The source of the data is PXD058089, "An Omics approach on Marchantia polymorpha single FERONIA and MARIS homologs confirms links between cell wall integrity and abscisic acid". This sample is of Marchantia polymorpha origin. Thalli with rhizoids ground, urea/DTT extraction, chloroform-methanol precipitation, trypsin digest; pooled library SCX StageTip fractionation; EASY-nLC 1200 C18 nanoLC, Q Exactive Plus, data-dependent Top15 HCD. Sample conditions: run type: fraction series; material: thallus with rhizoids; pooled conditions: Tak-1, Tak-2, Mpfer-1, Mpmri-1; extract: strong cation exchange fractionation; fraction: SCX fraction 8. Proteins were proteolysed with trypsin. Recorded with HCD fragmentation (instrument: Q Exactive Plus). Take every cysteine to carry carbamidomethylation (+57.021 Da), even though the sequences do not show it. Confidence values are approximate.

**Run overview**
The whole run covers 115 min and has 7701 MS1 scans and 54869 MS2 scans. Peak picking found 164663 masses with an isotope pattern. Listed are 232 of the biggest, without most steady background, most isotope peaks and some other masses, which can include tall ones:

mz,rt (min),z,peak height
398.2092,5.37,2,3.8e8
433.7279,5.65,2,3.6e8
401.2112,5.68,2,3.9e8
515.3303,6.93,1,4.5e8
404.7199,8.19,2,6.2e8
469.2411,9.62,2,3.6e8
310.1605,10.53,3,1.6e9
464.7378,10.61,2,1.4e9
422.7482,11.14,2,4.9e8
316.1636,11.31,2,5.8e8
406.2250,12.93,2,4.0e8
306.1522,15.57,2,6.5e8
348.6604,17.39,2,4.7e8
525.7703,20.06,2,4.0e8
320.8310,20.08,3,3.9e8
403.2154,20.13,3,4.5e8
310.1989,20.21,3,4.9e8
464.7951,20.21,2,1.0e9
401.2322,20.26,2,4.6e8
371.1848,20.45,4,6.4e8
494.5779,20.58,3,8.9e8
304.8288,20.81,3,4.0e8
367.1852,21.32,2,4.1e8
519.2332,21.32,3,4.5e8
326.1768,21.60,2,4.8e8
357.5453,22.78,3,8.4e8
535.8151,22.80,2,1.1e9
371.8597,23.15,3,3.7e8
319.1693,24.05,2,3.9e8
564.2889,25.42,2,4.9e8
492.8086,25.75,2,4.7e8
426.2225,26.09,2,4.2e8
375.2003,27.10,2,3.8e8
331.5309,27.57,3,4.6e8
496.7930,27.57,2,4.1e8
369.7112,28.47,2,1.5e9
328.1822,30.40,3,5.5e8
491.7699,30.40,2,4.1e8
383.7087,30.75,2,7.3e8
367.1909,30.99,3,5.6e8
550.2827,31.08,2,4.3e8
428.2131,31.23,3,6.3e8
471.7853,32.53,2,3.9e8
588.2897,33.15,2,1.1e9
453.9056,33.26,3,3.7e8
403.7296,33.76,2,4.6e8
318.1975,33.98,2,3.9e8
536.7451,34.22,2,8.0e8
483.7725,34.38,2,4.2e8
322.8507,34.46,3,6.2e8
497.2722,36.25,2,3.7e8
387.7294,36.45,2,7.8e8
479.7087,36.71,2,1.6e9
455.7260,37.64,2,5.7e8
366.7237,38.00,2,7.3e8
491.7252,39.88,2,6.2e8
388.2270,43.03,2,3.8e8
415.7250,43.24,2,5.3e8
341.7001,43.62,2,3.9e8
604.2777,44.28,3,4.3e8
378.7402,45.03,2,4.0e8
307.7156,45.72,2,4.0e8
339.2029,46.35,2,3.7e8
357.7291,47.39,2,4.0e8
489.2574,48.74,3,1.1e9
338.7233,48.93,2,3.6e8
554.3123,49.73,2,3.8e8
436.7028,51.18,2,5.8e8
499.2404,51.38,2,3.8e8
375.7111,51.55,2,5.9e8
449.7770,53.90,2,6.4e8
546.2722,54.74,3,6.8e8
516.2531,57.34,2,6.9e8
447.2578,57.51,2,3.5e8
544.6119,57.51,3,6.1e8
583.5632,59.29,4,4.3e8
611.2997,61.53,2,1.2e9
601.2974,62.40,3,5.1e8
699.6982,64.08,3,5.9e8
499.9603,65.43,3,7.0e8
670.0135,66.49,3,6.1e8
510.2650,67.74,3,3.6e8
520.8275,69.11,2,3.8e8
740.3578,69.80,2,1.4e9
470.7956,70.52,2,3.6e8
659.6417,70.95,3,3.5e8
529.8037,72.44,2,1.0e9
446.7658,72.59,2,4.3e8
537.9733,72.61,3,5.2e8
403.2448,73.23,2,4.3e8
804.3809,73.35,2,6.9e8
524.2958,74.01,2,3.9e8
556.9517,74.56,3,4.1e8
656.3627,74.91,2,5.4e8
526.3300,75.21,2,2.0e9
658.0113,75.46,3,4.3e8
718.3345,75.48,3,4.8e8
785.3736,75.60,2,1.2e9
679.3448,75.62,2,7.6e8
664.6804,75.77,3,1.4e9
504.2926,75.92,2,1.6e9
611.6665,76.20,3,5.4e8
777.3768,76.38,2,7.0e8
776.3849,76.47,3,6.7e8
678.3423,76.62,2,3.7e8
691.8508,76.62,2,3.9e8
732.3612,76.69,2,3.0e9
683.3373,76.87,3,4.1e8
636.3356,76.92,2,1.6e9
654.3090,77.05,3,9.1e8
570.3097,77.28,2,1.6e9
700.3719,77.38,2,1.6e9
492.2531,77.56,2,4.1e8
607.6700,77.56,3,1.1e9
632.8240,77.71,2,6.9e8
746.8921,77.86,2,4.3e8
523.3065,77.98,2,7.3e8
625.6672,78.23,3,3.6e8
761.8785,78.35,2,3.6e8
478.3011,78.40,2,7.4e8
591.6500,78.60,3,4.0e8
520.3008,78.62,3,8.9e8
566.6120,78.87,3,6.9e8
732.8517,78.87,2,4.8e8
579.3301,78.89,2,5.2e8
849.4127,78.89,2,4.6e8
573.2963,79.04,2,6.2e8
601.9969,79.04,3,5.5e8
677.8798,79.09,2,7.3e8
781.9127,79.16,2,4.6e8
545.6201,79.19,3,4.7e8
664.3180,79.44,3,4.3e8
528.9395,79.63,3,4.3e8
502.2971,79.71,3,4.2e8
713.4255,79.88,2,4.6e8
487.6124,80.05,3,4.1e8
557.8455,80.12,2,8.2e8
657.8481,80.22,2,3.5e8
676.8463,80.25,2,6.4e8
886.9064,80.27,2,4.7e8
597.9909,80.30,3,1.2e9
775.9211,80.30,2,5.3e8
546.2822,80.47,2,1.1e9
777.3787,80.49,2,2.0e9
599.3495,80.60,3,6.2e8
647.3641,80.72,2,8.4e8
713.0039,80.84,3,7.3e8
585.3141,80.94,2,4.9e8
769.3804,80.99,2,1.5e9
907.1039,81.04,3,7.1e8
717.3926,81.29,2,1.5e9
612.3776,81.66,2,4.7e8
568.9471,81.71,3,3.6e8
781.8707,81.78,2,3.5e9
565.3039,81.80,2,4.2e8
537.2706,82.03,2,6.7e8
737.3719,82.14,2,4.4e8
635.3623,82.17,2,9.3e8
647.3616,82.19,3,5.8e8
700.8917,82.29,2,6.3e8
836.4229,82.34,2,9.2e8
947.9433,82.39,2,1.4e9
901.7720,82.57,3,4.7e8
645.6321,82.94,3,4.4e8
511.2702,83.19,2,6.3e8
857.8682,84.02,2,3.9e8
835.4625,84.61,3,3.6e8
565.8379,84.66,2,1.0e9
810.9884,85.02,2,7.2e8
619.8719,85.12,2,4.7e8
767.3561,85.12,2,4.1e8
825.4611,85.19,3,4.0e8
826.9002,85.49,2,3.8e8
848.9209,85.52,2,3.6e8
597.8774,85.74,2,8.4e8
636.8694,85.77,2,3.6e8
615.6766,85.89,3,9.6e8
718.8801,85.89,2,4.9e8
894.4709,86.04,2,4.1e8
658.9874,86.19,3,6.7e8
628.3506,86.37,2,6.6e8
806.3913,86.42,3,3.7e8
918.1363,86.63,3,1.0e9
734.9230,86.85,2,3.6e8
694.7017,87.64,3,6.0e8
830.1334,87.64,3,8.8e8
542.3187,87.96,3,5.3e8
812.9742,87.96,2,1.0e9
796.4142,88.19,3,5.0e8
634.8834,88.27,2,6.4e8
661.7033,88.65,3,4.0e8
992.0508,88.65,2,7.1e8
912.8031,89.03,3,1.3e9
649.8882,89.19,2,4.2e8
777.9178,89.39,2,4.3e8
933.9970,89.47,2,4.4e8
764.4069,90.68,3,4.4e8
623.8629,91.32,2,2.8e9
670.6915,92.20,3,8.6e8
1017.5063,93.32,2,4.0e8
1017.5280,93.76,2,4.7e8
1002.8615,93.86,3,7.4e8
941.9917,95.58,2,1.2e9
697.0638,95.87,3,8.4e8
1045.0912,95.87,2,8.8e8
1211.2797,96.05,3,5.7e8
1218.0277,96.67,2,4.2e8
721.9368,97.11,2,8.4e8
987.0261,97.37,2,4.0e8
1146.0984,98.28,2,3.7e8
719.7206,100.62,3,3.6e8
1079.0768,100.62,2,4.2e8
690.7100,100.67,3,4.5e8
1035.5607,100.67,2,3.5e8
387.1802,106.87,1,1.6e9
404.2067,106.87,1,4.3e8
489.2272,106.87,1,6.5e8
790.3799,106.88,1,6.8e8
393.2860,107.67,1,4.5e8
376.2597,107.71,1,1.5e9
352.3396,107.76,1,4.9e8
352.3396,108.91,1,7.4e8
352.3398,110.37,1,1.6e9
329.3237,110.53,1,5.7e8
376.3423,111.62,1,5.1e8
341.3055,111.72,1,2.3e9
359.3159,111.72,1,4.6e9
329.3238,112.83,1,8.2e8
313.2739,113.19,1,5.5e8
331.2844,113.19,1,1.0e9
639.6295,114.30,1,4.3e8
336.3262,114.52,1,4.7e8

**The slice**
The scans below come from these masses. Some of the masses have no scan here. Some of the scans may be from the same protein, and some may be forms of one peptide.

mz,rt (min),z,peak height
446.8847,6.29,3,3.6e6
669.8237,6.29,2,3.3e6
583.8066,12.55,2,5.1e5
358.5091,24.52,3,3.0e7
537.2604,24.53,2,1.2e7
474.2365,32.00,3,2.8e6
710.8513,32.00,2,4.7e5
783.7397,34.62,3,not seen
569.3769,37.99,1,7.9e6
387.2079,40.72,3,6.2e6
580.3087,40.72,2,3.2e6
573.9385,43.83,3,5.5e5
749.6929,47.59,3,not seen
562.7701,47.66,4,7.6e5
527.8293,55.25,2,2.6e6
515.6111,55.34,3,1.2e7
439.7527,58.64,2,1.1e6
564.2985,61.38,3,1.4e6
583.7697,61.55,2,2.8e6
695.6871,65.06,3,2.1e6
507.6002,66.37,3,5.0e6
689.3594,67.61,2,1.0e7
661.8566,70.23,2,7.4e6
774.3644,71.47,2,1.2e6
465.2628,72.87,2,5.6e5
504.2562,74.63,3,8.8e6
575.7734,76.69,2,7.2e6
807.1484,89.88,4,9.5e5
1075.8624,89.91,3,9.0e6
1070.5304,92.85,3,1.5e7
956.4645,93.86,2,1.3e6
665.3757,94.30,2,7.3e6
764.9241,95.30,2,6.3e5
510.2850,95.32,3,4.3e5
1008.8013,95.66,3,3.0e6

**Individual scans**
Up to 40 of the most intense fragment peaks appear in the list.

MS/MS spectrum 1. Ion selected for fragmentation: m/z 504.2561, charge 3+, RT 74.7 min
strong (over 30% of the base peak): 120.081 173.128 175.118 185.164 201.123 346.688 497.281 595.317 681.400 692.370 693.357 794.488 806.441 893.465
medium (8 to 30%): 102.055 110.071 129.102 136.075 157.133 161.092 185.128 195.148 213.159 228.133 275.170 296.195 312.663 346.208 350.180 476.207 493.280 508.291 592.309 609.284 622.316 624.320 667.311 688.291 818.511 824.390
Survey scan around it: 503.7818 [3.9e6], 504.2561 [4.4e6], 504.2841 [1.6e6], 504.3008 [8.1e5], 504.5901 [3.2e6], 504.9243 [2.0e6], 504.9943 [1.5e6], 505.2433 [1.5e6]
Possible identities:
1. EEDKGFIPSSVFR | fairly confident
Fragment assignments:
* 102.055 = a1
* 120.081 = Imm-F
* 175.118 = y1
* 346.688 = y6²⁺
* 508.291 = y4
* 595.317 = y5
* 688.291 = b6-H2O
* 692.370 = y6
Apparently also in the isolation window: LSIAEFAAGK [z=2] - b2 201.123, y3 275.170, y4 346.208, y6 622.316, y7 693.357, y8 806.441, y9 893.465

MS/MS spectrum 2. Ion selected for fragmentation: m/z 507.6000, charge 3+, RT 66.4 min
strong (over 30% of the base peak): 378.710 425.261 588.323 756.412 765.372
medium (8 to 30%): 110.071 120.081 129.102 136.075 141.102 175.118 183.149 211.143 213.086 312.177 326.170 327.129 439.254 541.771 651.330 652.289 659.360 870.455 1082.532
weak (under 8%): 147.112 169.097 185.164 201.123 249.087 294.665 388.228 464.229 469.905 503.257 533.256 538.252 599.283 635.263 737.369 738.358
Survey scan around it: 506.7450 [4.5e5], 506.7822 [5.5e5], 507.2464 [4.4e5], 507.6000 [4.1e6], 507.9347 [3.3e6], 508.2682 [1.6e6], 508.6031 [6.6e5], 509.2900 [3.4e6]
Possible identities:
1. LPLDPDNPAYLHR | confident
Fragment assignments:
* 110.071 = Imm-H
* 136.075 = Imm-Y
* 141.102 = int. PA-CO
* 169.097 = int. PA
* 175.118 = y1
* 183.149 = a2
* 211.143 = b2
* 213.086 = int. DP
* 294.665 = y4²⁺
* 312.177 = y2
* 326.170 = int. PLD
* 327.129 = int. PDN
* 378.710 = y6²⁺
* 425.261 = y3
* 439.254 = b4
* 469.905 = y12³⁺
* 533.256 = y9-NH3²⁺
* 538.252 = int. PLDPD
* 541.771 = y9²⁺
* 588.323 = y4
* 599.283 = y10²⁺
* 651.330 = b6
* 652.289 = int. PLDPDN
* 659.360 = y5
* 756.412 = y6
* 765.372 = b7
* 870.455 = y7
* 1082.532 = y9

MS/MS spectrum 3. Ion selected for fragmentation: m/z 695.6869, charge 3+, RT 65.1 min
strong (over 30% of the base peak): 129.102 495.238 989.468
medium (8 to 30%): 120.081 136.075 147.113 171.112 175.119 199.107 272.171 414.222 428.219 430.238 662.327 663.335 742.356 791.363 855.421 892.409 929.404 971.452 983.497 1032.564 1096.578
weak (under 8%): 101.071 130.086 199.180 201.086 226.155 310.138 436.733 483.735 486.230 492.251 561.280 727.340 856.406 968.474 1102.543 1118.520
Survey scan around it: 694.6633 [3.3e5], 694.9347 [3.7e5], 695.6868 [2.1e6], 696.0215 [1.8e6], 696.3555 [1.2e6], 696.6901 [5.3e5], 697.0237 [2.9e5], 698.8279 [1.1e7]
Possible identities:
1. KPPGTM[Oxidation]NLQIPTETMSPAR | confident
Fragment assignments:
* 101.071 = Imm-Q
* 171.112 = int. PT-CO
* 175.119 = y1
* 199.107 = int. PT
* 226.155 = b2
* 428.219 = b8²⁺
* 430.238 = y4
* 483.735 = b9-NH3²⁺
* 486.230 = y9-H2O²⁺
* 492.251 = b9²⁺
* 495.238 = y9²⁺
* 561.280 = y5
* 662.327 = y6
* 663.335 = y12-H2O²⁺
* 742.356 = b7
* 791.363 = y7
* 892.409 = y8
* 971.452 = y9-H2O
* 983.497 = b9
* 989.468 = y9
* 1096.578 = b10
* 1102.543 = y10

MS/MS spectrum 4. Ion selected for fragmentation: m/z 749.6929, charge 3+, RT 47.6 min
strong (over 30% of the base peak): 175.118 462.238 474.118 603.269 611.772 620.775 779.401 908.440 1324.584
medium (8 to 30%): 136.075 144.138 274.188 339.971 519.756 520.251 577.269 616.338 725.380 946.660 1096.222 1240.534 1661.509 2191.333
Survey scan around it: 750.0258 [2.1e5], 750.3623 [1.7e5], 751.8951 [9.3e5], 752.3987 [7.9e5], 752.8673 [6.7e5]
Possible identities:
1. RLEHTSAQDDSVEYENVVR | confident
Fragment assignments:
* 136.075 = Imm-Y
* 175.118 = y1
* 274.188 = y2
* 462.238 = b8²⁺
* 519.756 = b9²⁺
* 577.269 = b10²⁺
* 611.772 = b11-H2O²⁺
* 616.338 = y5
* 620.775 = b11²⁺
* 779.401 = y6
* 908.440 = y7
* 1240.534 = b11
* 1324.584 = y11

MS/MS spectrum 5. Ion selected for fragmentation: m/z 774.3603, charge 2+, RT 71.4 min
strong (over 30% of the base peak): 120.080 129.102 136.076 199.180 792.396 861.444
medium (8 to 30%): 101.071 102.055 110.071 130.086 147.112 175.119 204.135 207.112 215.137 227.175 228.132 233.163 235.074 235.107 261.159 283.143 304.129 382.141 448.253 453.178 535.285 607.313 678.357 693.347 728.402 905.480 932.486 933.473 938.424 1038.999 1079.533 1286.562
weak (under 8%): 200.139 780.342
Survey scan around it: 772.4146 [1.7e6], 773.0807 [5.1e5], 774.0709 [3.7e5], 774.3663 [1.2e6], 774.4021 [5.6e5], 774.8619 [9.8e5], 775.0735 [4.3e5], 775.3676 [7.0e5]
Possible identities:
1. YASM[Oxidation]FAPAASSPFGK | confident
Fragment assignments:
* 120.080 = Imm-F
* 129.102 = y1-H2O
* 130.086 = y1-NH3
* 136.076 = Imm-Y
* 147.112 = y1
* 204.135 = y2
* 207.112 = a2
* 235.074 = int. SM[Oxidation]
* 235.107 = b2
* 304.129 = b3-H2O
* 382.141 = int. SM[Oxidation]F
* 448.253 = y4
* 453.178 = int. ASM[Oxidation]F
* 535.285 = y5
* 693.347 = y7
* 861.444 = y9
* 932.486 = y10
* 1079.533 = y11

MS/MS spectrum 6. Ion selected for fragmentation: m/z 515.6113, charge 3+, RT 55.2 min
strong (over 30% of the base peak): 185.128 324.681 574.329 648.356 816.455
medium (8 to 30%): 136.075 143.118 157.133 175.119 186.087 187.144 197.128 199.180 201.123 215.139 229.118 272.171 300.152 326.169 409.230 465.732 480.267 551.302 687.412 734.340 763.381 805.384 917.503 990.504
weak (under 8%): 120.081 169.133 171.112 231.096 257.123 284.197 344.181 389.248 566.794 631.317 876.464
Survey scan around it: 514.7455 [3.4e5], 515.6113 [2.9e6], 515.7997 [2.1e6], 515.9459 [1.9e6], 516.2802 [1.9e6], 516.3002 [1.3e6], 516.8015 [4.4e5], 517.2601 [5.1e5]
Possible identities:
1. LAVEAANIDPAAHPR | confident
Fragment assignments:
* 143.118 = int. AV-CO
* 157.133 = a2
* 171.112 = int. AV
* 175.119 = y1
* 185.128 = b2
* 186.087 = int. AN
* 201.123 = int. VE-CO
* 229.118 = int. VE
* 257.123 = int. AAN
* 272.171 = y2
* 284.197 = b3
* 300.152 = int. AVE
* 324.681 = y6²⁺
* 326.169 = int. IDP
* 409.230 = y3
* 480.267 = y4
* 551.302 = y5
* 566.794 = y11²⁺
* 631.317 = y12²⁺
* 648.356 = y6
* 763.381 = y7
* 876.464 = y8
* 990.504 = y9

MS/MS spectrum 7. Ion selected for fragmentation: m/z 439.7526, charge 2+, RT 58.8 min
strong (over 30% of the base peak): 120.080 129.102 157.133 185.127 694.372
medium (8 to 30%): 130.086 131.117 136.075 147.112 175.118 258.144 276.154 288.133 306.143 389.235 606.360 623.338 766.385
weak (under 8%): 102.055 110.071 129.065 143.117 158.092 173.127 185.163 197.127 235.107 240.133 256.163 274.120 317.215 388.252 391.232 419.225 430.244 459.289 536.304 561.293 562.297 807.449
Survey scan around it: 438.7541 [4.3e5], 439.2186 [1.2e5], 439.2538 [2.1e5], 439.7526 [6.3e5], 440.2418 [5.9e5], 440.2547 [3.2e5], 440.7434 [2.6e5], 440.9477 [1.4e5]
Possible identities:
1. ALASFIEK | confident
Fragment assignments:
* 102.055 = Imm-E
* 120.080 = Imm-F
* 129.102 = y1-H2O
* 130.086 = y1-NH3
* 147.112 = y1
* 157.133 = a2
* 185.127 = b2
* 235.107 = int. SF
* 256.163 = b3
* 258.144 = y2-H2O
* 276.154 = y2
* 288.133 = int. ASF-H2O
* 306.143 = int. ASF
* 389.235 = y3
* 419.225 = int. LASF
* 536.304 = y4
* 623.338 = y5
* 694.372 = y6
* 807.449 = y7

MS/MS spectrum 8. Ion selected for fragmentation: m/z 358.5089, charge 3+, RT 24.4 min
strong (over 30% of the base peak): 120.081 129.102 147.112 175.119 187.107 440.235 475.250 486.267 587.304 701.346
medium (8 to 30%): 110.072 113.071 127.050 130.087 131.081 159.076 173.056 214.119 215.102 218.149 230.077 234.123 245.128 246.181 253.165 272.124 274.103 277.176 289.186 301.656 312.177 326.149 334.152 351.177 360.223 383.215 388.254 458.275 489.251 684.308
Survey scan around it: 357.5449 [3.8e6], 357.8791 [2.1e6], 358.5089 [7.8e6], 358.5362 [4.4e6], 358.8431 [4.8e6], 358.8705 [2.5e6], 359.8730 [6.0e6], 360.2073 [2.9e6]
Possible identities:
1. TGDVNFGAHR | confident
Fragment assignments:
* 110.072 = Imm-H
* 120.081 = Imm-F
* 131.081 = a2
* 159.076 = b2
* 173.056 = int. GD
* 175.119 = y1
* 187.107 = int. DV-CO
* 214.119 = int. VN
* 215.102 = int. DV
* 272.124 = int. GDV
* 274.103 = b3
* 312.177 = y2
* 351.177 = y6²⁺
* 383.215 = y3
* 440.235 = y4
* 587.304 = y5
* 701.346 = y6

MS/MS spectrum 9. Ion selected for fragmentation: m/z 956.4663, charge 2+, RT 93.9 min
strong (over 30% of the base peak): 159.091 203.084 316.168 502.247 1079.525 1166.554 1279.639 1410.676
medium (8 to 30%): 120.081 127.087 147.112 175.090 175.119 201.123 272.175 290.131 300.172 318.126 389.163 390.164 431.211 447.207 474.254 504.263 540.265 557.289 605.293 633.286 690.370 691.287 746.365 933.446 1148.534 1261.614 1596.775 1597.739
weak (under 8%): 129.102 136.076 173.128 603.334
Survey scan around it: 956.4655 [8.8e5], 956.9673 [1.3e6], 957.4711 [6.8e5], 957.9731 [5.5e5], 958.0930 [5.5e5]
Possible identities:
1. AMIWMLSPYESVDELK | confident
Fragment assignments:
* 129.102 = y1-H2O
* 136.076 = Imm-Y
* 147.112 = y1
* 159.091 = Imm-W
* 173.128 = int. LS-CO
* 175.090 = a2
* 201.123 = int. LS
* 203.084 = b2
* 272.175 = int. IW-CO
* 290.131 = int. WM-CO
* 300.172 = int. IW
* 316.168 = b3
* 318.126 = int. WM
* 390.164 = int. PYE
* 431.211 = int. MIW
* 474.254 = a4
* 502.247 = b4
* 504.263 = y4
* 540.265 = y9²⁺
* 603.334 = y5
* 605.293 = a5
* 633.286 = b5
* 690.370 = y6
* 691.287 = int. PYESVD
* 746.365 = b6
* 1079.525 = y9
* 1148.534 = y10-H2O
* 1166.554 = y10
* 1279.639 = y11
* 1410.676 = y12

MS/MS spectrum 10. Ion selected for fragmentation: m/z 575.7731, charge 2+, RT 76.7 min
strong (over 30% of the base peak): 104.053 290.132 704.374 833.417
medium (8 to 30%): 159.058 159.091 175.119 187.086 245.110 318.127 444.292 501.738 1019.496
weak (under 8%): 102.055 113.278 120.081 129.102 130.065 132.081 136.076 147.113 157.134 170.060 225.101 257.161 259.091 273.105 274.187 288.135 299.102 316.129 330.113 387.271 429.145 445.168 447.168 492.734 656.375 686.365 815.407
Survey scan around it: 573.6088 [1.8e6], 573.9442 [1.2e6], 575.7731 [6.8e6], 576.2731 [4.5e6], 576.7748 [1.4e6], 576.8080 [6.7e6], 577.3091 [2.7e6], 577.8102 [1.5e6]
Possible identities:
1. MWEEMGLVR | confident
Fragment assignments:
* 102.055 = Imm-E
* 104.053 = Imm-M
* 159.091 = Imm-W
* 175.119 = y1
* 257.161 = y2-NH3
* 259.091 = int. EE
* 274.187 = y2
* 288.135 = int. WE-CO
* 290.132 = a2
* 316.129 = int. WE
* 318.127 = b2
* 387.271 = y3
* 444.292 = y4
* 445.168 = int. WEE
* 447.168 = b3
* 501.738 = y8-NH3²⁺
* 686.365 = y6-H2O
* 704.374 = y6
* 815.407 = y7-H2O
* 833.417 = y7
* 1019.496 = y8

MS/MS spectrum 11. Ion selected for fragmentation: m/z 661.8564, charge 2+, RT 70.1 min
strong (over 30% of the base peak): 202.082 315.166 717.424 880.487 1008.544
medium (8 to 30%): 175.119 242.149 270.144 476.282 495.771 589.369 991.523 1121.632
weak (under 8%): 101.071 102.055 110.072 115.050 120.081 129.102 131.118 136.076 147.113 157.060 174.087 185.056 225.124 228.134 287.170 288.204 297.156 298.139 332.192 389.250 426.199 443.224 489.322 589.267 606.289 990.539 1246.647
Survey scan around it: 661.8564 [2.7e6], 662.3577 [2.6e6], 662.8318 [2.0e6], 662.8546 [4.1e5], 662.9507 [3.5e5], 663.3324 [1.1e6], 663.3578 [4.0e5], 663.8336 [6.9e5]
Possible identities:
1. SNLQYGALSTLR | confident
Fragment assignments:
* 101.071 = Imm-Q
* 136.076 = Imm-Y
* 174.087 = a2
* 175.119 = y1
* 185.056 = b2-NH3
* 202.082 = b2
* 228.134 = int. NL
* 242.149 = int. LQ
* 287.170 = a3
* 288.204 = y2
* 297.156 = b3-H2O
* 298.139 = b3-NH3
* 315.166 = b3
* 389.250 = y3
* 426.199 = b4-NH3
* 443.224 = b4
* 476.282 = y4
* 495.771 = y9-H2O²⁺
* 589.267 = b5-NH3
* 589.369 = y5
* 606.289 = b5
* 717.424 = y7
* 880.487 = y8
* 990.539 = y9-H2O
* 991.523 = y9-NH3
* 1008.544 = y9
* 1121.632 = y10

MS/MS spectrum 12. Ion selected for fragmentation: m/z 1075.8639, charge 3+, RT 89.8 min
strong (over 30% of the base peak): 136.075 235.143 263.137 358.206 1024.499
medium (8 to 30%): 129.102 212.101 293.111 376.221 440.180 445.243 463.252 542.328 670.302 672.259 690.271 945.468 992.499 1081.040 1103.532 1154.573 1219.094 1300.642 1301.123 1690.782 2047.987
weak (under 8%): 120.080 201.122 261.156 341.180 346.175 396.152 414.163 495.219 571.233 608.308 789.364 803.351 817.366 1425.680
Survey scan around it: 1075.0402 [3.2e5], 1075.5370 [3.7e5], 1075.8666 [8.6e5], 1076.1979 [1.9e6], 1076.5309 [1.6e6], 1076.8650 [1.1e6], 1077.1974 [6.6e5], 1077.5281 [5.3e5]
Possible identities:
1. YVISYYEFIPAGDTEVFKPM[Oxidation]TTDAIPNK | fairly confident
Fragment assignments:
* 120.080 = Imm-F
* 129.102 = y1-H2O
* 136.075 = Imm-Y
* 201.122 = int. IS
* 212.101 = int. PN
* 235.143 = a2
* 261.156 = y2
* 263.137 = b2
* 293.111 = int. YE
* 341.180 = y3-NH3
* 358.206 = y3
* 376.221 = b3
* 396.152 = int. SYY-H2O
* 414.163 = int. SYY
* 440.180 = int. YEF
* 445.243 = b4-H2O
* 463.252 = b4
* 542.328 = y5
* 571.233 = int. PAGDTE
* 608.308 = b5-H2O
* 992.499 = y19-CH4SO²⁺
* 1024.499 = y19²⁺
* 1081.040 = y20²⁺
* 1103.532 = y10
* 1154.573 = y21²⁺
* 1219.094 = y22²⁺
* 1425.680 = y25²⁺
* 2047.987 = y19

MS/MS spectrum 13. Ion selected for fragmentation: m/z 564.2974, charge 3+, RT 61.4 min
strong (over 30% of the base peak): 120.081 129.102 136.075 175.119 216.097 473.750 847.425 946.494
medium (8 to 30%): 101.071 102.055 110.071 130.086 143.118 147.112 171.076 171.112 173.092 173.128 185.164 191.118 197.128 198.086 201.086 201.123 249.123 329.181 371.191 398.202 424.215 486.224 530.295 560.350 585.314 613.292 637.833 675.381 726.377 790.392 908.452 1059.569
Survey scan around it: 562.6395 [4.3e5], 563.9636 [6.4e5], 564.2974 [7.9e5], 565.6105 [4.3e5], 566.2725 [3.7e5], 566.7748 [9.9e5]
Possible identities:
1. QSSLSQIVGDDGSLKR with an M+1 precursor | confident
Fragment assignments:
* 101.071 = a1
* 173.128 = int. SL-CO
* 175.119 = y1
* 198.086 = b2-H2O
* 201.123 = int. SL
* 216.097 = b2
* 329.181 = int. LSQ
* 398.202 = b4-H2O
* 424.215 = y8²⁺
* 473.750 = y9²⁺
* 530.295 = y10²⁺
* 560.350 = y5
* 585.314 = y11-H2O²⁺
* 613.292 = b6-H2O
* 637.833 = y12²⁺
* 675.381 = y6
* 726.377 = b7-H2O
* 847.425 = y8
* 946.494 = y9
* 1059.569 = y10

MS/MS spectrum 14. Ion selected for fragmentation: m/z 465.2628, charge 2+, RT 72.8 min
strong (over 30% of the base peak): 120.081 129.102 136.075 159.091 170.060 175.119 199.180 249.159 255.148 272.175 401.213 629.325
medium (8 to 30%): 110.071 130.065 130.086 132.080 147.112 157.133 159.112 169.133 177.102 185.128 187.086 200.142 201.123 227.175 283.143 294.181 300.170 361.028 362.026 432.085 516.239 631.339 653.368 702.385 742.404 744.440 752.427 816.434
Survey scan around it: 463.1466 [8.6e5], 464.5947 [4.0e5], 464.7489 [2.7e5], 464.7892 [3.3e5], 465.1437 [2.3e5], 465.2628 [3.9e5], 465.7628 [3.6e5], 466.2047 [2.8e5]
Possible identities:
1. LYM[Oxidation]IVFK | confident
Fragment assignments:
* 120.081 = Imm-F
* 129.102 = y1-H2O
* 130.086 = y1-NH3
* 136.075 = Imm-Y
* 147.112 = y1
* 249.159 = a2
* 294.181 = y2
* 653.368 = y5
* 816.434 = y6

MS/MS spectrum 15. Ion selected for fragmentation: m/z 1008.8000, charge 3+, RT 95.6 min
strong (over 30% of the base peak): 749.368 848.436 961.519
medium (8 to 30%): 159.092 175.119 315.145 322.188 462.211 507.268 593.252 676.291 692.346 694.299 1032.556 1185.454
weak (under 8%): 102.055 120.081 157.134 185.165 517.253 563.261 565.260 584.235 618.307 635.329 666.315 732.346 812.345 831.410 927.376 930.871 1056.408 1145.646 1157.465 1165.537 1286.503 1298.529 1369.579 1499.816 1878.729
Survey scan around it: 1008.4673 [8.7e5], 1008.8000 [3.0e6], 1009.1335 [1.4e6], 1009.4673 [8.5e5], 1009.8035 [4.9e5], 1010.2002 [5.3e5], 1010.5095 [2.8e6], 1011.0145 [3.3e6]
Possible identities:
1. GAWFMTPDGQADLDDEELAIVGGQGQFR with an M+1 precursor | confident
Fragment assignments:
* 102.055 = Imm-E
* 120.081 = Imm-F
* 159.092 = Imm-W
* 175.119 = y1
* 315.145 = b3
* 322.188 = y2
* 462.211 = b4
* 507.268 = y4
* 565.260 = a5
* 593.252 = b5
* 635.329 = y5
* 676.291 = b6-H2O
* 692.346 = y6
* 694.299 = b6
* 732.346 = y7-NH3
* 749.368 = y7
* 831.410 = y8-NH3
* 848.436 = y8
* 961.519 = y9
* 1032.556 = y10
* 1145.646 = y11
* 1165.537 = y22²⁺
* 1878.729 = b17

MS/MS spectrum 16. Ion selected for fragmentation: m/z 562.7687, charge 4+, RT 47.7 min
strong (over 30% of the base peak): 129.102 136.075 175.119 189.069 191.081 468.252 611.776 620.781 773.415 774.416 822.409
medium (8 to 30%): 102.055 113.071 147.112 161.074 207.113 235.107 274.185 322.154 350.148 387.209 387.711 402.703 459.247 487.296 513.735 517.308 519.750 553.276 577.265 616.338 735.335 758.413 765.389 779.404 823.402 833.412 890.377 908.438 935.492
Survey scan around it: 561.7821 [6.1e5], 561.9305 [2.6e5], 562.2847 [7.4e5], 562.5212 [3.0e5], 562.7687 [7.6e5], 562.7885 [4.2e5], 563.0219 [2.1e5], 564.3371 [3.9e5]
Possible identities:
1. RLEHTSAQDDSVEYENVVR with an M+1 precursor | fairly confident
Fragment assignments:
* 102.055 = Imm-E
* 136.075 = Imm-Y
* 175.119 = y1
* 274.185 = y2
* 487.296 = y4
* 519.750 = b9²⁺
* 577.265 = b10²⁺
* 611.776 = b11-H2O²⁺
* 616.338 = y5
* 620.781 = b11²⁺
* 779.404 = y6
* 908.438 = y7

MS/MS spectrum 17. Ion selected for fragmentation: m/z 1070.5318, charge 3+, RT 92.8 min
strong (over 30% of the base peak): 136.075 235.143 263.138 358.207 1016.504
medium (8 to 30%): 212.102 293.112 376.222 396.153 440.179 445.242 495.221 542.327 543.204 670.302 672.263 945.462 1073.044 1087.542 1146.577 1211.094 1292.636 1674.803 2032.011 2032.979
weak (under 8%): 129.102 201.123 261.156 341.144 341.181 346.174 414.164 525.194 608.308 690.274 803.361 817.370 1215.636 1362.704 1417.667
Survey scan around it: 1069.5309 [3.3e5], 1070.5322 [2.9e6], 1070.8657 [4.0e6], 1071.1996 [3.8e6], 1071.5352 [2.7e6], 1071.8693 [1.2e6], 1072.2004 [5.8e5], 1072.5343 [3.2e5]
Against scan 12, this peptide measures about 16.00 Da lighter. Recurring here: scan 12's b2, b3, y2, y3 and y5. Moved by the same mass, divided by the ion's charge: that scan's y10 to 1087.542, y19 to 2032.011, y19²⁺ to 1016.504, y20²⁺ to 1073.044, y21²⁺ to 1146.577.
Possible identities:
1. YVISYYEFIPAGDTEVFKPMTTDAIPNK | fairly confident
Fragment assignments:
* 129.102 = y1-H2O
* 136.075 = Imm-Y
* 201.123 = int. IS
* 212.102 = int. PN
* 235.143 = a2
* 261.156 = y2
* 263.138 = b2
* 293.112 = int. YE
* 341.144 = int. PAGD
* 341.181 = y3-NH3
* 358.207 = y3
* 376.222 = b3
* 396.153 = int. SYY-H2O
* 414.164 = int. SYY
* 440.179 = int. YEF
* 445.242 = b4-H2O
* 542.327 = y5
* 543.204 = int. SYYE
* 608.308 = b5-H2O
* 1016.504 = y19²⁺
* 1073.044 = y20²⁺
* 1087.542 = y10
* 1146.577 = y21²⁺
* 1211.094 = y22²⁺
* 1215.636 = y11
* 1292.636 = y23²⁺
* 1362.704 = y12
* 1417.667 = y25²⁺
* 2032.011 = y19

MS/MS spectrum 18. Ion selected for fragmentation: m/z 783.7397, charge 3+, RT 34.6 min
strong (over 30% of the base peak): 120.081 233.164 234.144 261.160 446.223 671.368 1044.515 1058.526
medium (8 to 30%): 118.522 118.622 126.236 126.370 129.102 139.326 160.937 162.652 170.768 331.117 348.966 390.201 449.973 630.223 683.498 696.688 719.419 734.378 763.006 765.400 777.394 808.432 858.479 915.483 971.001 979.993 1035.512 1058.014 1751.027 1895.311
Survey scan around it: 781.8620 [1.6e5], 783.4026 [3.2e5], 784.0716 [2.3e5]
Possible identities: unknown

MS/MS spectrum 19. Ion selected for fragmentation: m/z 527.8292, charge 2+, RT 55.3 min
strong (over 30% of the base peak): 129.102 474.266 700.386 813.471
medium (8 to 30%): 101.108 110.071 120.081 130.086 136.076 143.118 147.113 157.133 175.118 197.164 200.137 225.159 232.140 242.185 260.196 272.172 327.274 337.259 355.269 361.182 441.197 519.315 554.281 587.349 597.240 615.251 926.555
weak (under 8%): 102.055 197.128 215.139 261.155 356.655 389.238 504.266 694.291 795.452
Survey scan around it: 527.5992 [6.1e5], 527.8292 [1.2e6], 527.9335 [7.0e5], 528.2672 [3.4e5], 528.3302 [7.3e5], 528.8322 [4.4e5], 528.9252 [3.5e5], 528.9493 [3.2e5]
Possible identities:
1. KLIPVDELK | confident
Fragment assignments:
* 101.108 = a1
* 102.055 = Imm-E
* 129.102 = y1-H2O
* 130.086 = y1-NH3
* 147.113 = y1
* 197.128 = int. PV
* 225.159 = b2-NH3
* 242.185 = b2
* 260.196 = y2
* 327.274 = a3
* 337.259 = b3-H2O
* 355.269 = b3
* 389.238 = y3
* 441.197 = int. PVDE
* 504.266 = y4
* 519.315 = p-NH3²⁺
* 554.281 = int. PVDEL
* 700.386 = y6
* 795.452 = b7
* 813.471 = y7
* 926.555 = y8

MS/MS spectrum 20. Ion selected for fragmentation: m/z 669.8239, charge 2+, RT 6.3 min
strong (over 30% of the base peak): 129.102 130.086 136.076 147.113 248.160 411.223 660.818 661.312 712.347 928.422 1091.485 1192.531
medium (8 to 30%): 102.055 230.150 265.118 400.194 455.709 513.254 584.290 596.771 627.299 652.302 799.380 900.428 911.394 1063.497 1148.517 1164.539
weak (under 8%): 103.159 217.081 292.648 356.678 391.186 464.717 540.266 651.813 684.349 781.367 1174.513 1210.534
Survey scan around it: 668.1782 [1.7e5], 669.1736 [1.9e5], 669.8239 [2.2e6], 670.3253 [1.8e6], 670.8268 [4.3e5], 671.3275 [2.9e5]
Possible identities:
1. RNNQAQSEYTK | confident
Fragment assignments:
* 102.055 = Imm-E
* 129.102 = y1-H2O
* 130.086 = y1-NH3
* 136.076 = Imm-Y
* 147.113 = y1
* 217.081 = int. SE
* 230.150 = y2-H2O
* 248.160 = y2
* 265.118 = int. YT
* 292.648 = b5²⁺
* 356.678 = b6²⁺
* 391.186 = b7-H2O²⁺
* 400.194 = b7²⁺
* 411.223 = y3
* 455.709 = b8-H2O²⁺
* 464.717 = b8²⁺
* 513.254 = b4
* 540.266 = y4
* 584.290 = b5
* 596.771 = b10²⁺
* 627.299 = y5
* 660.818 = p-H2O²⁺
* 661.312 = p-NH3²⁺
* 684.349 = a6
* 712.347 = b6
* 781.367 = b7-H2O
* 799.380 = b7
* 900.428 = a8
* 911.394 = b8-NH3
* 928.422 = b8
* 1063.497 = a9
* 1091.485 = b9
* 1164.539 = a10
* 1174.513 = b10-H2O
* 1192.531 = b10

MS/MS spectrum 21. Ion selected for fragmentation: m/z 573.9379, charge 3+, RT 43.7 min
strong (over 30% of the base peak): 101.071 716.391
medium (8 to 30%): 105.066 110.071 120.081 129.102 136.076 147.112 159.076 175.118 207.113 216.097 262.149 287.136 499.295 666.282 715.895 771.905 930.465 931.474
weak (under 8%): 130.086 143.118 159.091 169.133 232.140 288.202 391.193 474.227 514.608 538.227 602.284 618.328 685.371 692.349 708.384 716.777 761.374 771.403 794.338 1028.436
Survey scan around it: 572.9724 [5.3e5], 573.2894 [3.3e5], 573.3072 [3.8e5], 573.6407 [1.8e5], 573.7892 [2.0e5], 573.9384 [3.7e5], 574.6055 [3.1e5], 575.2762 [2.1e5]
Possible identities:
1. YKSDVVSFQQM[Oxidation]SER | fairly confident
Fragment assignments:
* 101.071 = Imm-Q
* 120.081 = Imm-F
* 136.076 = Imm-Y
* 175.118 = y1
* 287.136 = y2-NH3
* 391.193 = y3
* 474.227 = y4-CH4SO
* 538.227 = y4
* 602.284 = y5-CH4SO
* 666.282 = y5
* 692.349 = b6
* 761.374 = b7-H2O
* 794.338 = y6
* 1028.436 = y8

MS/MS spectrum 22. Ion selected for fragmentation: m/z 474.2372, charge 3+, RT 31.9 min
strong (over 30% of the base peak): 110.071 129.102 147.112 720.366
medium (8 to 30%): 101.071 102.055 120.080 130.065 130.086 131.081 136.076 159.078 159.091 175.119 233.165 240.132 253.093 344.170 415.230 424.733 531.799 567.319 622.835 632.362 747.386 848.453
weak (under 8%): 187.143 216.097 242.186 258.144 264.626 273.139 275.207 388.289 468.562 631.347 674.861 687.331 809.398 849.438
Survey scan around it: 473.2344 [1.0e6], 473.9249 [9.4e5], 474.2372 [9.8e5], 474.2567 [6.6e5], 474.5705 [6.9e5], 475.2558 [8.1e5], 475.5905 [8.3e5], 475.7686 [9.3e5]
Possible identities:
1. KEEWTDDELKK | confident
Fragment assignments:
* 102.055 = Imm-E
* 129.102 = y1-H2O
* 130.086 = y1-NH3
* 147.112 = y1
* 159.091 = Imm-W
* 240.132 = b2-H2O
* 258.144 = b2
* 275.207 = y2
* 388.289 = y3
* 468.562 = p-NH3³⁺
* 632.362 = y5
* 747.386 = y6

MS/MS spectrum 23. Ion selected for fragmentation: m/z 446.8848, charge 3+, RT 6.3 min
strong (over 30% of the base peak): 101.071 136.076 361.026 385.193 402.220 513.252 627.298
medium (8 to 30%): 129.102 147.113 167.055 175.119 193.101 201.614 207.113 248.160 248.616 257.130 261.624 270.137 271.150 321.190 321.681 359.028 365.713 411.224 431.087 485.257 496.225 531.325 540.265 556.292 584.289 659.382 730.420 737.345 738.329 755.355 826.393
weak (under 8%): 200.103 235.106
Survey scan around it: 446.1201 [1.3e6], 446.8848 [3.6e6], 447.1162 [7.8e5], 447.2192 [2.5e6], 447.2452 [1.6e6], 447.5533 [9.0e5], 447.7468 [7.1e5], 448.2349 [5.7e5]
Same neutral mass as scan 20, in a different charge state and at about the same time. The peaks in common include that scan's b4, b5, y1, y2, y3, y4 and y5.
Possible identities:
1. RNNQAQSEYTK | confident
Fragment assignments:
* 101.071 = Imm-Q
* 129.102 = y1-H2O
* 136.076 = Imm-Y
* 147.113 = y1
* 193.101 = b3²⁺
* 200.103 = int. QA
* 248.160 = y2
* 248.616 = b4-NH3²⁺
* 257.130 = b4²⁺
* 271.150 = b2
* 385.193 = b3
* 411.224 = y3
* 485.257 = a4
* 496.225 = b4-NH3
* 513.252 = b4
* 540.265 = y4
* 556.292 = a5
* 584.289 = b5
* 627.298 = y5
* 737.345 = y6-H2O
* 738.329 = y6-NH3
* 755.355 = y6
* 826.393 = y7

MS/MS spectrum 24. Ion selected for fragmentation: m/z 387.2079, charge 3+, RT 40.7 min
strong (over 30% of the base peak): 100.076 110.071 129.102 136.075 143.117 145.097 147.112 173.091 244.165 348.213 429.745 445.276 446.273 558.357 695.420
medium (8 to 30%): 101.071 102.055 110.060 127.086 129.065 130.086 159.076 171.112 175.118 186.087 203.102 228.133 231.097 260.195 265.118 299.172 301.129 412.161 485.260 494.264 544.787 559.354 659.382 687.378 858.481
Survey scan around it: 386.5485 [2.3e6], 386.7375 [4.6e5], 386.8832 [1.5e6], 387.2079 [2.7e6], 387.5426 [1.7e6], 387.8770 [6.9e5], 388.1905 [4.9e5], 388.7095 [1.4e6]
Possible identities:
1. ATEYHLGQLK | confident
Fragment assignments:
* 101.071 = Imm-Q
* 102.055 = Imm-E
* 110.071 = Imm-H
* 129.102 = y1-H2O
* 130.086 = y1-NH3
* 136.075 = Imm-Y
* 143.117 = int. LG-CO
* 145.097 = a2
* 147.112 = y1
* 171.112 = int. LG
* 173.091 = b2
* 186.087 = int. GQ
* 203.102 = int. TE-CO
* 231.097 = int. TE
* 260.195 = y2
* 299.172 = int. LGQ
* 301.129 = int. YH
* 348.213 = y6²⁺
* 429.745 = y7²⁺
* 445.276 = y4
* 485.260 = y8-H2O²⁺
* 494.264 = y8²⁺
* 544.787 = y9²⁺
* 558.357 = y5
* 695.420 = y6
* 858.481 = y7

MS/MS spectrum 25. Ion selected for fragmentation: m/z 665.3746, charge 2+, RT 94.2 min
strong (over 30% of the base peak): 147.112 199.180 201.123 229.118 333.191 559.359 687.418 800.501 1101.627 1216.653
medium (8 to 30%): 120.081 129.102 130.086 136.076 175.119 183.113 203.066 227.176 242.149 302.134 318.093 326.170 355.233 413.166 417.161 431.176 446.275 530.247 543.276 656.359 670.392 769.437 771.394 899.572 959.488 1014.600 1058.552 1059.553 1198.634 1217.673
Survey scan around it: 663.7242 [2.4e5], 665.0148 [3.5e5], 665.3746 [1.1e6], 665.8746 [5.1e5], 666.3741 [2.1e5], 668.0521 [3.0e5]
Possible identities:
1. IDSDVLQLLWK | confident
Fragment assignments:
* 129.102 = y1-H2O
* 130.086 = y1-NH3
* 147.112 = y1
* 199.180 = int. LL-CO
* 201.123 = a2
* 203.066 = int. DS
* 227.176 = int. LL
* 229.118 = b2
* 242.149 = int. LQ
* 302.134 = int. SDV
* 318.093 = int. DSD
* 333.191 = y2
* 355.233 = int. LQL
* 413.166 = b4-H2O
* 417.161 = int. DSDV
* 431.176 = b4
* 446.275 = y3
* 530.247 = b5
* 559.359 = y4
* 670.392 = y5-NH3
* 687.418 = y5
* 771.394 = b7
* 800.501 = y6
* 899.572 = y7
* 1014.600 = y8
* 1101.627 = y9
* 1198.634 = y10-H2O
* 1216.653 = y10

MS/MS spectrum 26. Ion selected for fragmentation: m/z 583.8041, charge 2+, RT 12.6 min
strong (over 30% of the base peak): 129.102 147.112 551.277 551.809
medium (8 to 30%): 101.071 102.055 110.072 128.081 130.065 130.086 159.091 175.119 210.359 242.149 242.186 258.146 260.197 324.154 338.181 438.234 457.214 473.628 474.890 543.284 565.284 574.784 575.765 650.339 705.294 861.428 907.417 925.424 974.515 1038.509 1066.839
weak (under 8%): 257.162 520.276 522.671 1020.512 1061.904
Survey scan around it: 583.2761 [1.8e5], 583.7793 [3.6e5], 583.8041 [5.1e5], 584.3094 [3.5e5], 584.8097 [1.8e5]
Possible identities:
1. KLM[Oxidation]QSSSELK | tentative
Fragment assignments:
* 101.071 = Imm-Q
* 102.055 = Imm-E
* 129.102 = y1-H2O
* 130.086 = y1-NH3
* 147.112 = y1
* 242.186 = b2
* 260.197 = y2
* 551.809 = p-CH4SO²⁺
* 650.339 = y6
* 861.428 = y8-CH4SO
* 907.417 = b8
* 925.424 = y8
* 974.515 = y9-CH4SO
* 1020.512 = b9
* 1038.509 = y9

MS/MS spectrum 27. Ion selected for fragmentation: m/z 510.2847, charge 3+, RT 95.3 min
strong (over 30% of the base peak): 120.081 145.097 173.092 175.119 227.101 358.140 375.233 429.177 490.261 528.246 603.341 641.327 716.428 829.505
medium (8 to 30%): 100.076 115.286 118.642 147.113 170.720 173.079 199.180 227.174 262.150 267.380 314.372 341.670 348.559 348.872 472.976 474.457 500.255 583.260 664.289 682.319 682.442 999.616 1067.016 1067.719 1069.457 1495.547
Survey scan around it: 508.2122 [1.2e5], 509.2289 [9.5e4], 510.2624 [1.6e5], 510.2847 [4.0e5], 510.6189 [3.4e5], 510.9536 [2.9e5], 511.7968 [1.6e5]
Possible identities:
1. ATPEMAVILLDISR | confident
Fragment assignments:
* 145.097 = a2
* 173.092 = b2
* 175.119 = y1
* 199.180 = int. IL-CO
* 227.101 = int. PE
* 227.174 = int. IL
* 262.150 = y2
* 358.140 = int. PEM
* 375.233 = y3
* 429.177 = int. PEMA
* 490.261 = y4
* 528.246 = int. PEMAV
* 603.341 = y5
* 641.327 = int. PEMAVI
* 682.319 = b7-H2O
* 716.428 = y6
* 829.505 = y7
* 999.616 = y9

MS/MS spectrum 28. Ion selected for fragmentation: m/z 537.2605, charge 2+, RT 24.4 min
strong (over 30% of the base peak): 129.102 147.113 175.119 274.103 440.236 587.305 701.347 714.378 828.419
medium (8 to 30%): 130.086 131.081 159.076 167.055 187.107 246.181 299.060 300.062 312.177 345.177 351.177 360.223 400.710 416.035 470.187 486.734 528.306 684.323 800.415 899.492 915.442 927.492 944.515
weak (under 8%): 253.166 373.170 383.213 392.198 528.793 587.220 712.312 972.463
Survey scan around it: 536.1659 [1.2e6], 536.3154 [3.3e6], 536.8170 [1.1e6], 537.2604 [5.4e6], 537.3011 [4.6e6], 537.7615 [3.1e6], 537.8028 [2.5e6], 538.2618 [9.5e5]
The same neutral mass as scan 8, at another charge and at about the same time. The peaks in common include scan 8's b3, y1, y2, y3, y4, y5, y6 and y6²⁺.
Possible identities:
1. TGDVNFGAHR | confident
Fragment assignments:
* 131.081 = a2
* 159.076 = b2
* 175.119 = y1
* 274.103 = b3
* 312.177 = y2
* 345.177 = a4
* 351.177 = y6²⁺
* 373.170 = b4
* 383.213 = y3
* 392.198 = y7-NH3²⁺
* 400.710 = y7²⁺
* 440.236 = y4
* 470.187 = b5-NH3
* 486.734 = y9²⁺
* 587.305 = y5
* 684.323 = y6-NH3
* 701.347 = y6
* 800.415 = y7
* 915.442 = y8
* 972.463 = y9
Apparently also in the isolation window: LRSEIDNVK [z=2] - y1 147.113, y2 246.181, y3 360.223, b6 714.378, b7 828.419, b8 927.492

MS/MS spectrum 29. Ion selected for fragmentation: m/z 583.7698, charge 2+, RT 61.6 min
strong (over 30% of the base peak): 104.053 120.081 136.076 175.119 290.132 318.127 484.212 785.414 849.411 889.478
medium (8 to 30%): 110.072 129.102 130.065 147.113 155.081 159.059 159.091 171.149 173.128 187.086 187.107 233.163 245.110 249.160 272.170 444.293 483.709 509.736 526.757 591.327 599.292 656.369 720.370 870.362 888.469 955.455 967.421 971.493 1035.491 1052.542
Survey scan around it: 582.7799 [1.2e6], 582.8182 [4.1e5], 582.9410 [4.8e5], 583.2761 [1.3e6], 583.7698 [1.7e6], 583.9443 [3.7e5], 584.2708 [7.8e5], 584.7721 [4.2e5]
Against scan 10, the neutral mass is about 15.99 Da heavier. Shared peaks include that scan's b2, y1 and y4. Shifted by that mass: that scan's y6 to 720.370, y7 to 849.411, y8 to 1035.491.
Possible identities:
1. MWEEM[Oxidation]GLVR | confident
Fragment assignments:
* 104.053 = Imm-M
* 159.091 = Imm-W
* 175.119 = y1
* 290.132 = a2
* 318.127 = b2
* 444.293 = y4
* 509.736 = y8-NH3²⁺
* 591.327 = y5
* 656.369 = y6-CH4SO
* 720.370 = y6
* 785.414 = y7-CH4SO
* 849.411 = y7
* 971.493 = y8-CH4SO
* 1035.491 = y8

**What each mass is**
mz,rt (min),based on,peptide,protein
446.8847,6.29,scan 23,RNNQAQSEYTK,Uncharacterized protein (A0A176WKQ9)
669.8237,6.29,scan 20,RNNQAQSEYTK,Uncharacterized protein (A0A176WKQ9)
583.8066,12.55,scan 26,KLM[Oxidation]QSSSELK (uncertain),"C-terminal of Roc (COR) domain-containing protein (A0AAF6B276), if the peptide is right"
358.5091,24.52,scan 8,TGDVNFGAHR,Uncharacterized protein (A0A176WKQ9)
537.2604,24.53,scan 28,TGDVNFGAHR,Uncharacterized protein (A0A176WKQ9)
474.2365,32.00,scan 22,KEEWTDDELKK,SH3 domain-containing protein (A0A176VEG8)
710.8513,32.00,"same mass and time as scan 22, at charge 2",KEEWTDDELKK,SH3 domain-containing protein (A0A176VEG8)
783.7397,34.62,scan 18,unknown,-
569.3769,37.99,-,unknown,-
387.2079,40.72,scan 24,ATEYHLGQLK,OBG-type G domain-containing protein (A0A176VNV6)
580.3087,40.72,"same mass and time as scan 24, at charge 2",ATEYHLGQLK,OBG-type G domain-containing protein (A0A176VNV6)
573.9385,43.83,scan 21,YKSDVVSFQQM[Oxidation]SER,MACPF domain-containing protein (A0AAF6BJP1)
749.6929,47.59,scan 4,RLEHTSAQDDSVEYENVVR,C-terminal of Roc (COR) domain-containing protein (A0AAF6B276)
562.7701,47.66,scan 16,RLEHTSAQDDSVEYENVVR with an M+1 precursor,C-terminal of Roc (COR) domain-containing protein (A0AAF6B276)
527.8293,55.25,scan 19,KLIPVDELK,C-terminal of Roc (COR) domain-containing protein (A0AAF6B276)
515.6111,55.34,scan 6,LAVEAANIDPAAHPR,SH3 domain-containing protein (A0A176VEG8)
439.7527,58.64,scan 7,ALASFIEK,MACPF domain-containing protein (A0AAF6BJP1)
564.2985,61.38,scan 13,QSSLSQIVGDDGSLKR with an M+1 precursor,C-terminal of Roc (COR) domain-containing protein (A0AAF6B276)
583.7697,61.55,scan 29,MWEEM[Oxidation]GLVR,OBG-type G domain-containing protein (A0A176VNV6)
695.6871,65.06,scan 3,KPPGTM[Oxidation]NLQIPTETMSPAR,SH3 domain-containing protein (A0A176VEG8)
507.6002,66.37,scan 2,LPLDPDNPAYLHR,SH3 domain-containing protein (A0A176VEG8)
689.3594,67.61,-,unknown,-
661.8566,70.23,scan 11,SNLQYGALSTLR,SH3 domain-containing protein (A0A176VEG8)
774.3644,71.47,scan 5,YASM[Oxidation]FAPAASSPFGK,SH3 domain-containing protein (A0A176VEG8)
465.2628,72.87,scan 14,LYM[Oxidation]IVFK,SH3 domain-containing protein (A0A176VEG8)
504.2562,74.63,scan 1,EEDKGFIPSSVFR,C-terminal of Roc (COR) domain-containing protein (A0AAF6B276)
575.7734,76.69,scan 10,MWEEMGLVR,OBG-type G domain-containing protein (A0A176VNV6)
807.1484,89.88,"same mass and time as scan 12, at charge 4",YVISYYEFIPAGDTEVFKPM[Oxidation]TTDAIPNK,Dirigent protein (A0A176VNV7)
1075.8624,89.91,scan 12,YVISYYEFIPAGDTEVFKPM[Oxidation]TTDAIPNK,Dirigent protein (A0A176VNV7)
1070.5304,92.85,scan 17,YVISYYEFIPAGDTEVFKPMTTDAIPNK,Dirigent protein (A0A176VNV7)
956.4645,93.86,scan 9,AMIWMLSPYESVDELK,SH3 domain-containing protein (A0A176VEG8)
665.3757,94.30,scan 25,IDSDVLQLLWK,SH3 domain-containing protein (A0A176VEG8)
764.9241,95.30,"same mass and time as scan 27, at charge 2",ATPEMAVILLDISR,SH3 domain-containing protein (A0A176VEG8)
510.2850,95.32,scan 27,ATPEMAVILLDISR,SH3 domain-containing protein (A0A176VEG8)
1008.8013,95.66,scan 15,GAWFMTPDGQADLDDEELAIVGGQGQFR with an M+1 precursor,Dirigent protein (A0A176VNV7)

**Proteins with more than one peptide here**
- Scans 1, 4, 13, 16 and 19: 4 peptides of C-terminal of Roc (COR) domain-containing protein (Mp_3g18470, A0AAF6B276). These scans cover residues 21-39, 731-746, 815-827 and 952-960 of its 1326 residues. Scan 26 may belong here too.
- Scans 2, 3, 5, 6, 9, 11, 14, 22, 25 and 27: 10 peptides of SH3 domain-containing protein (AXG93_909s1190, A0A176VEG8). These scans cover residues 40-58, 192-206, 228-234, 265-276, 278-290, 588-603, 633-646, 656-666, 875-885 and 1074-1088 of its 1214 residues.
- Scans 7 and 21: 2 peptides of MACPF domain-containing protein (Mp_5g18270, A0AAF6BJP1). These scans cover residues 91-104 and 177-184 of its 633 residues.
- Scans 8, 20, 23 and 28: 2 peptides of Uncharacterized protein (AXG93_2884s1230, A0A176WKQ9). These scans cover residues 156-165 and 177-187 of its 193 residues.
- Scans 10, 24 and 29: 2 peptides of OBG-type G domain-containing protein (AXG93_1024s1050, A0A176VNV6). These scans cover residues 22-31 and 299-307 of its 416 residues.
- Scans 12, 15 and 17: 2 peptides of Dirigent protein (AXG93_777s1060, A0A176VNV7). These scans cover residues 86-113 and 173-200 of its 268 residues.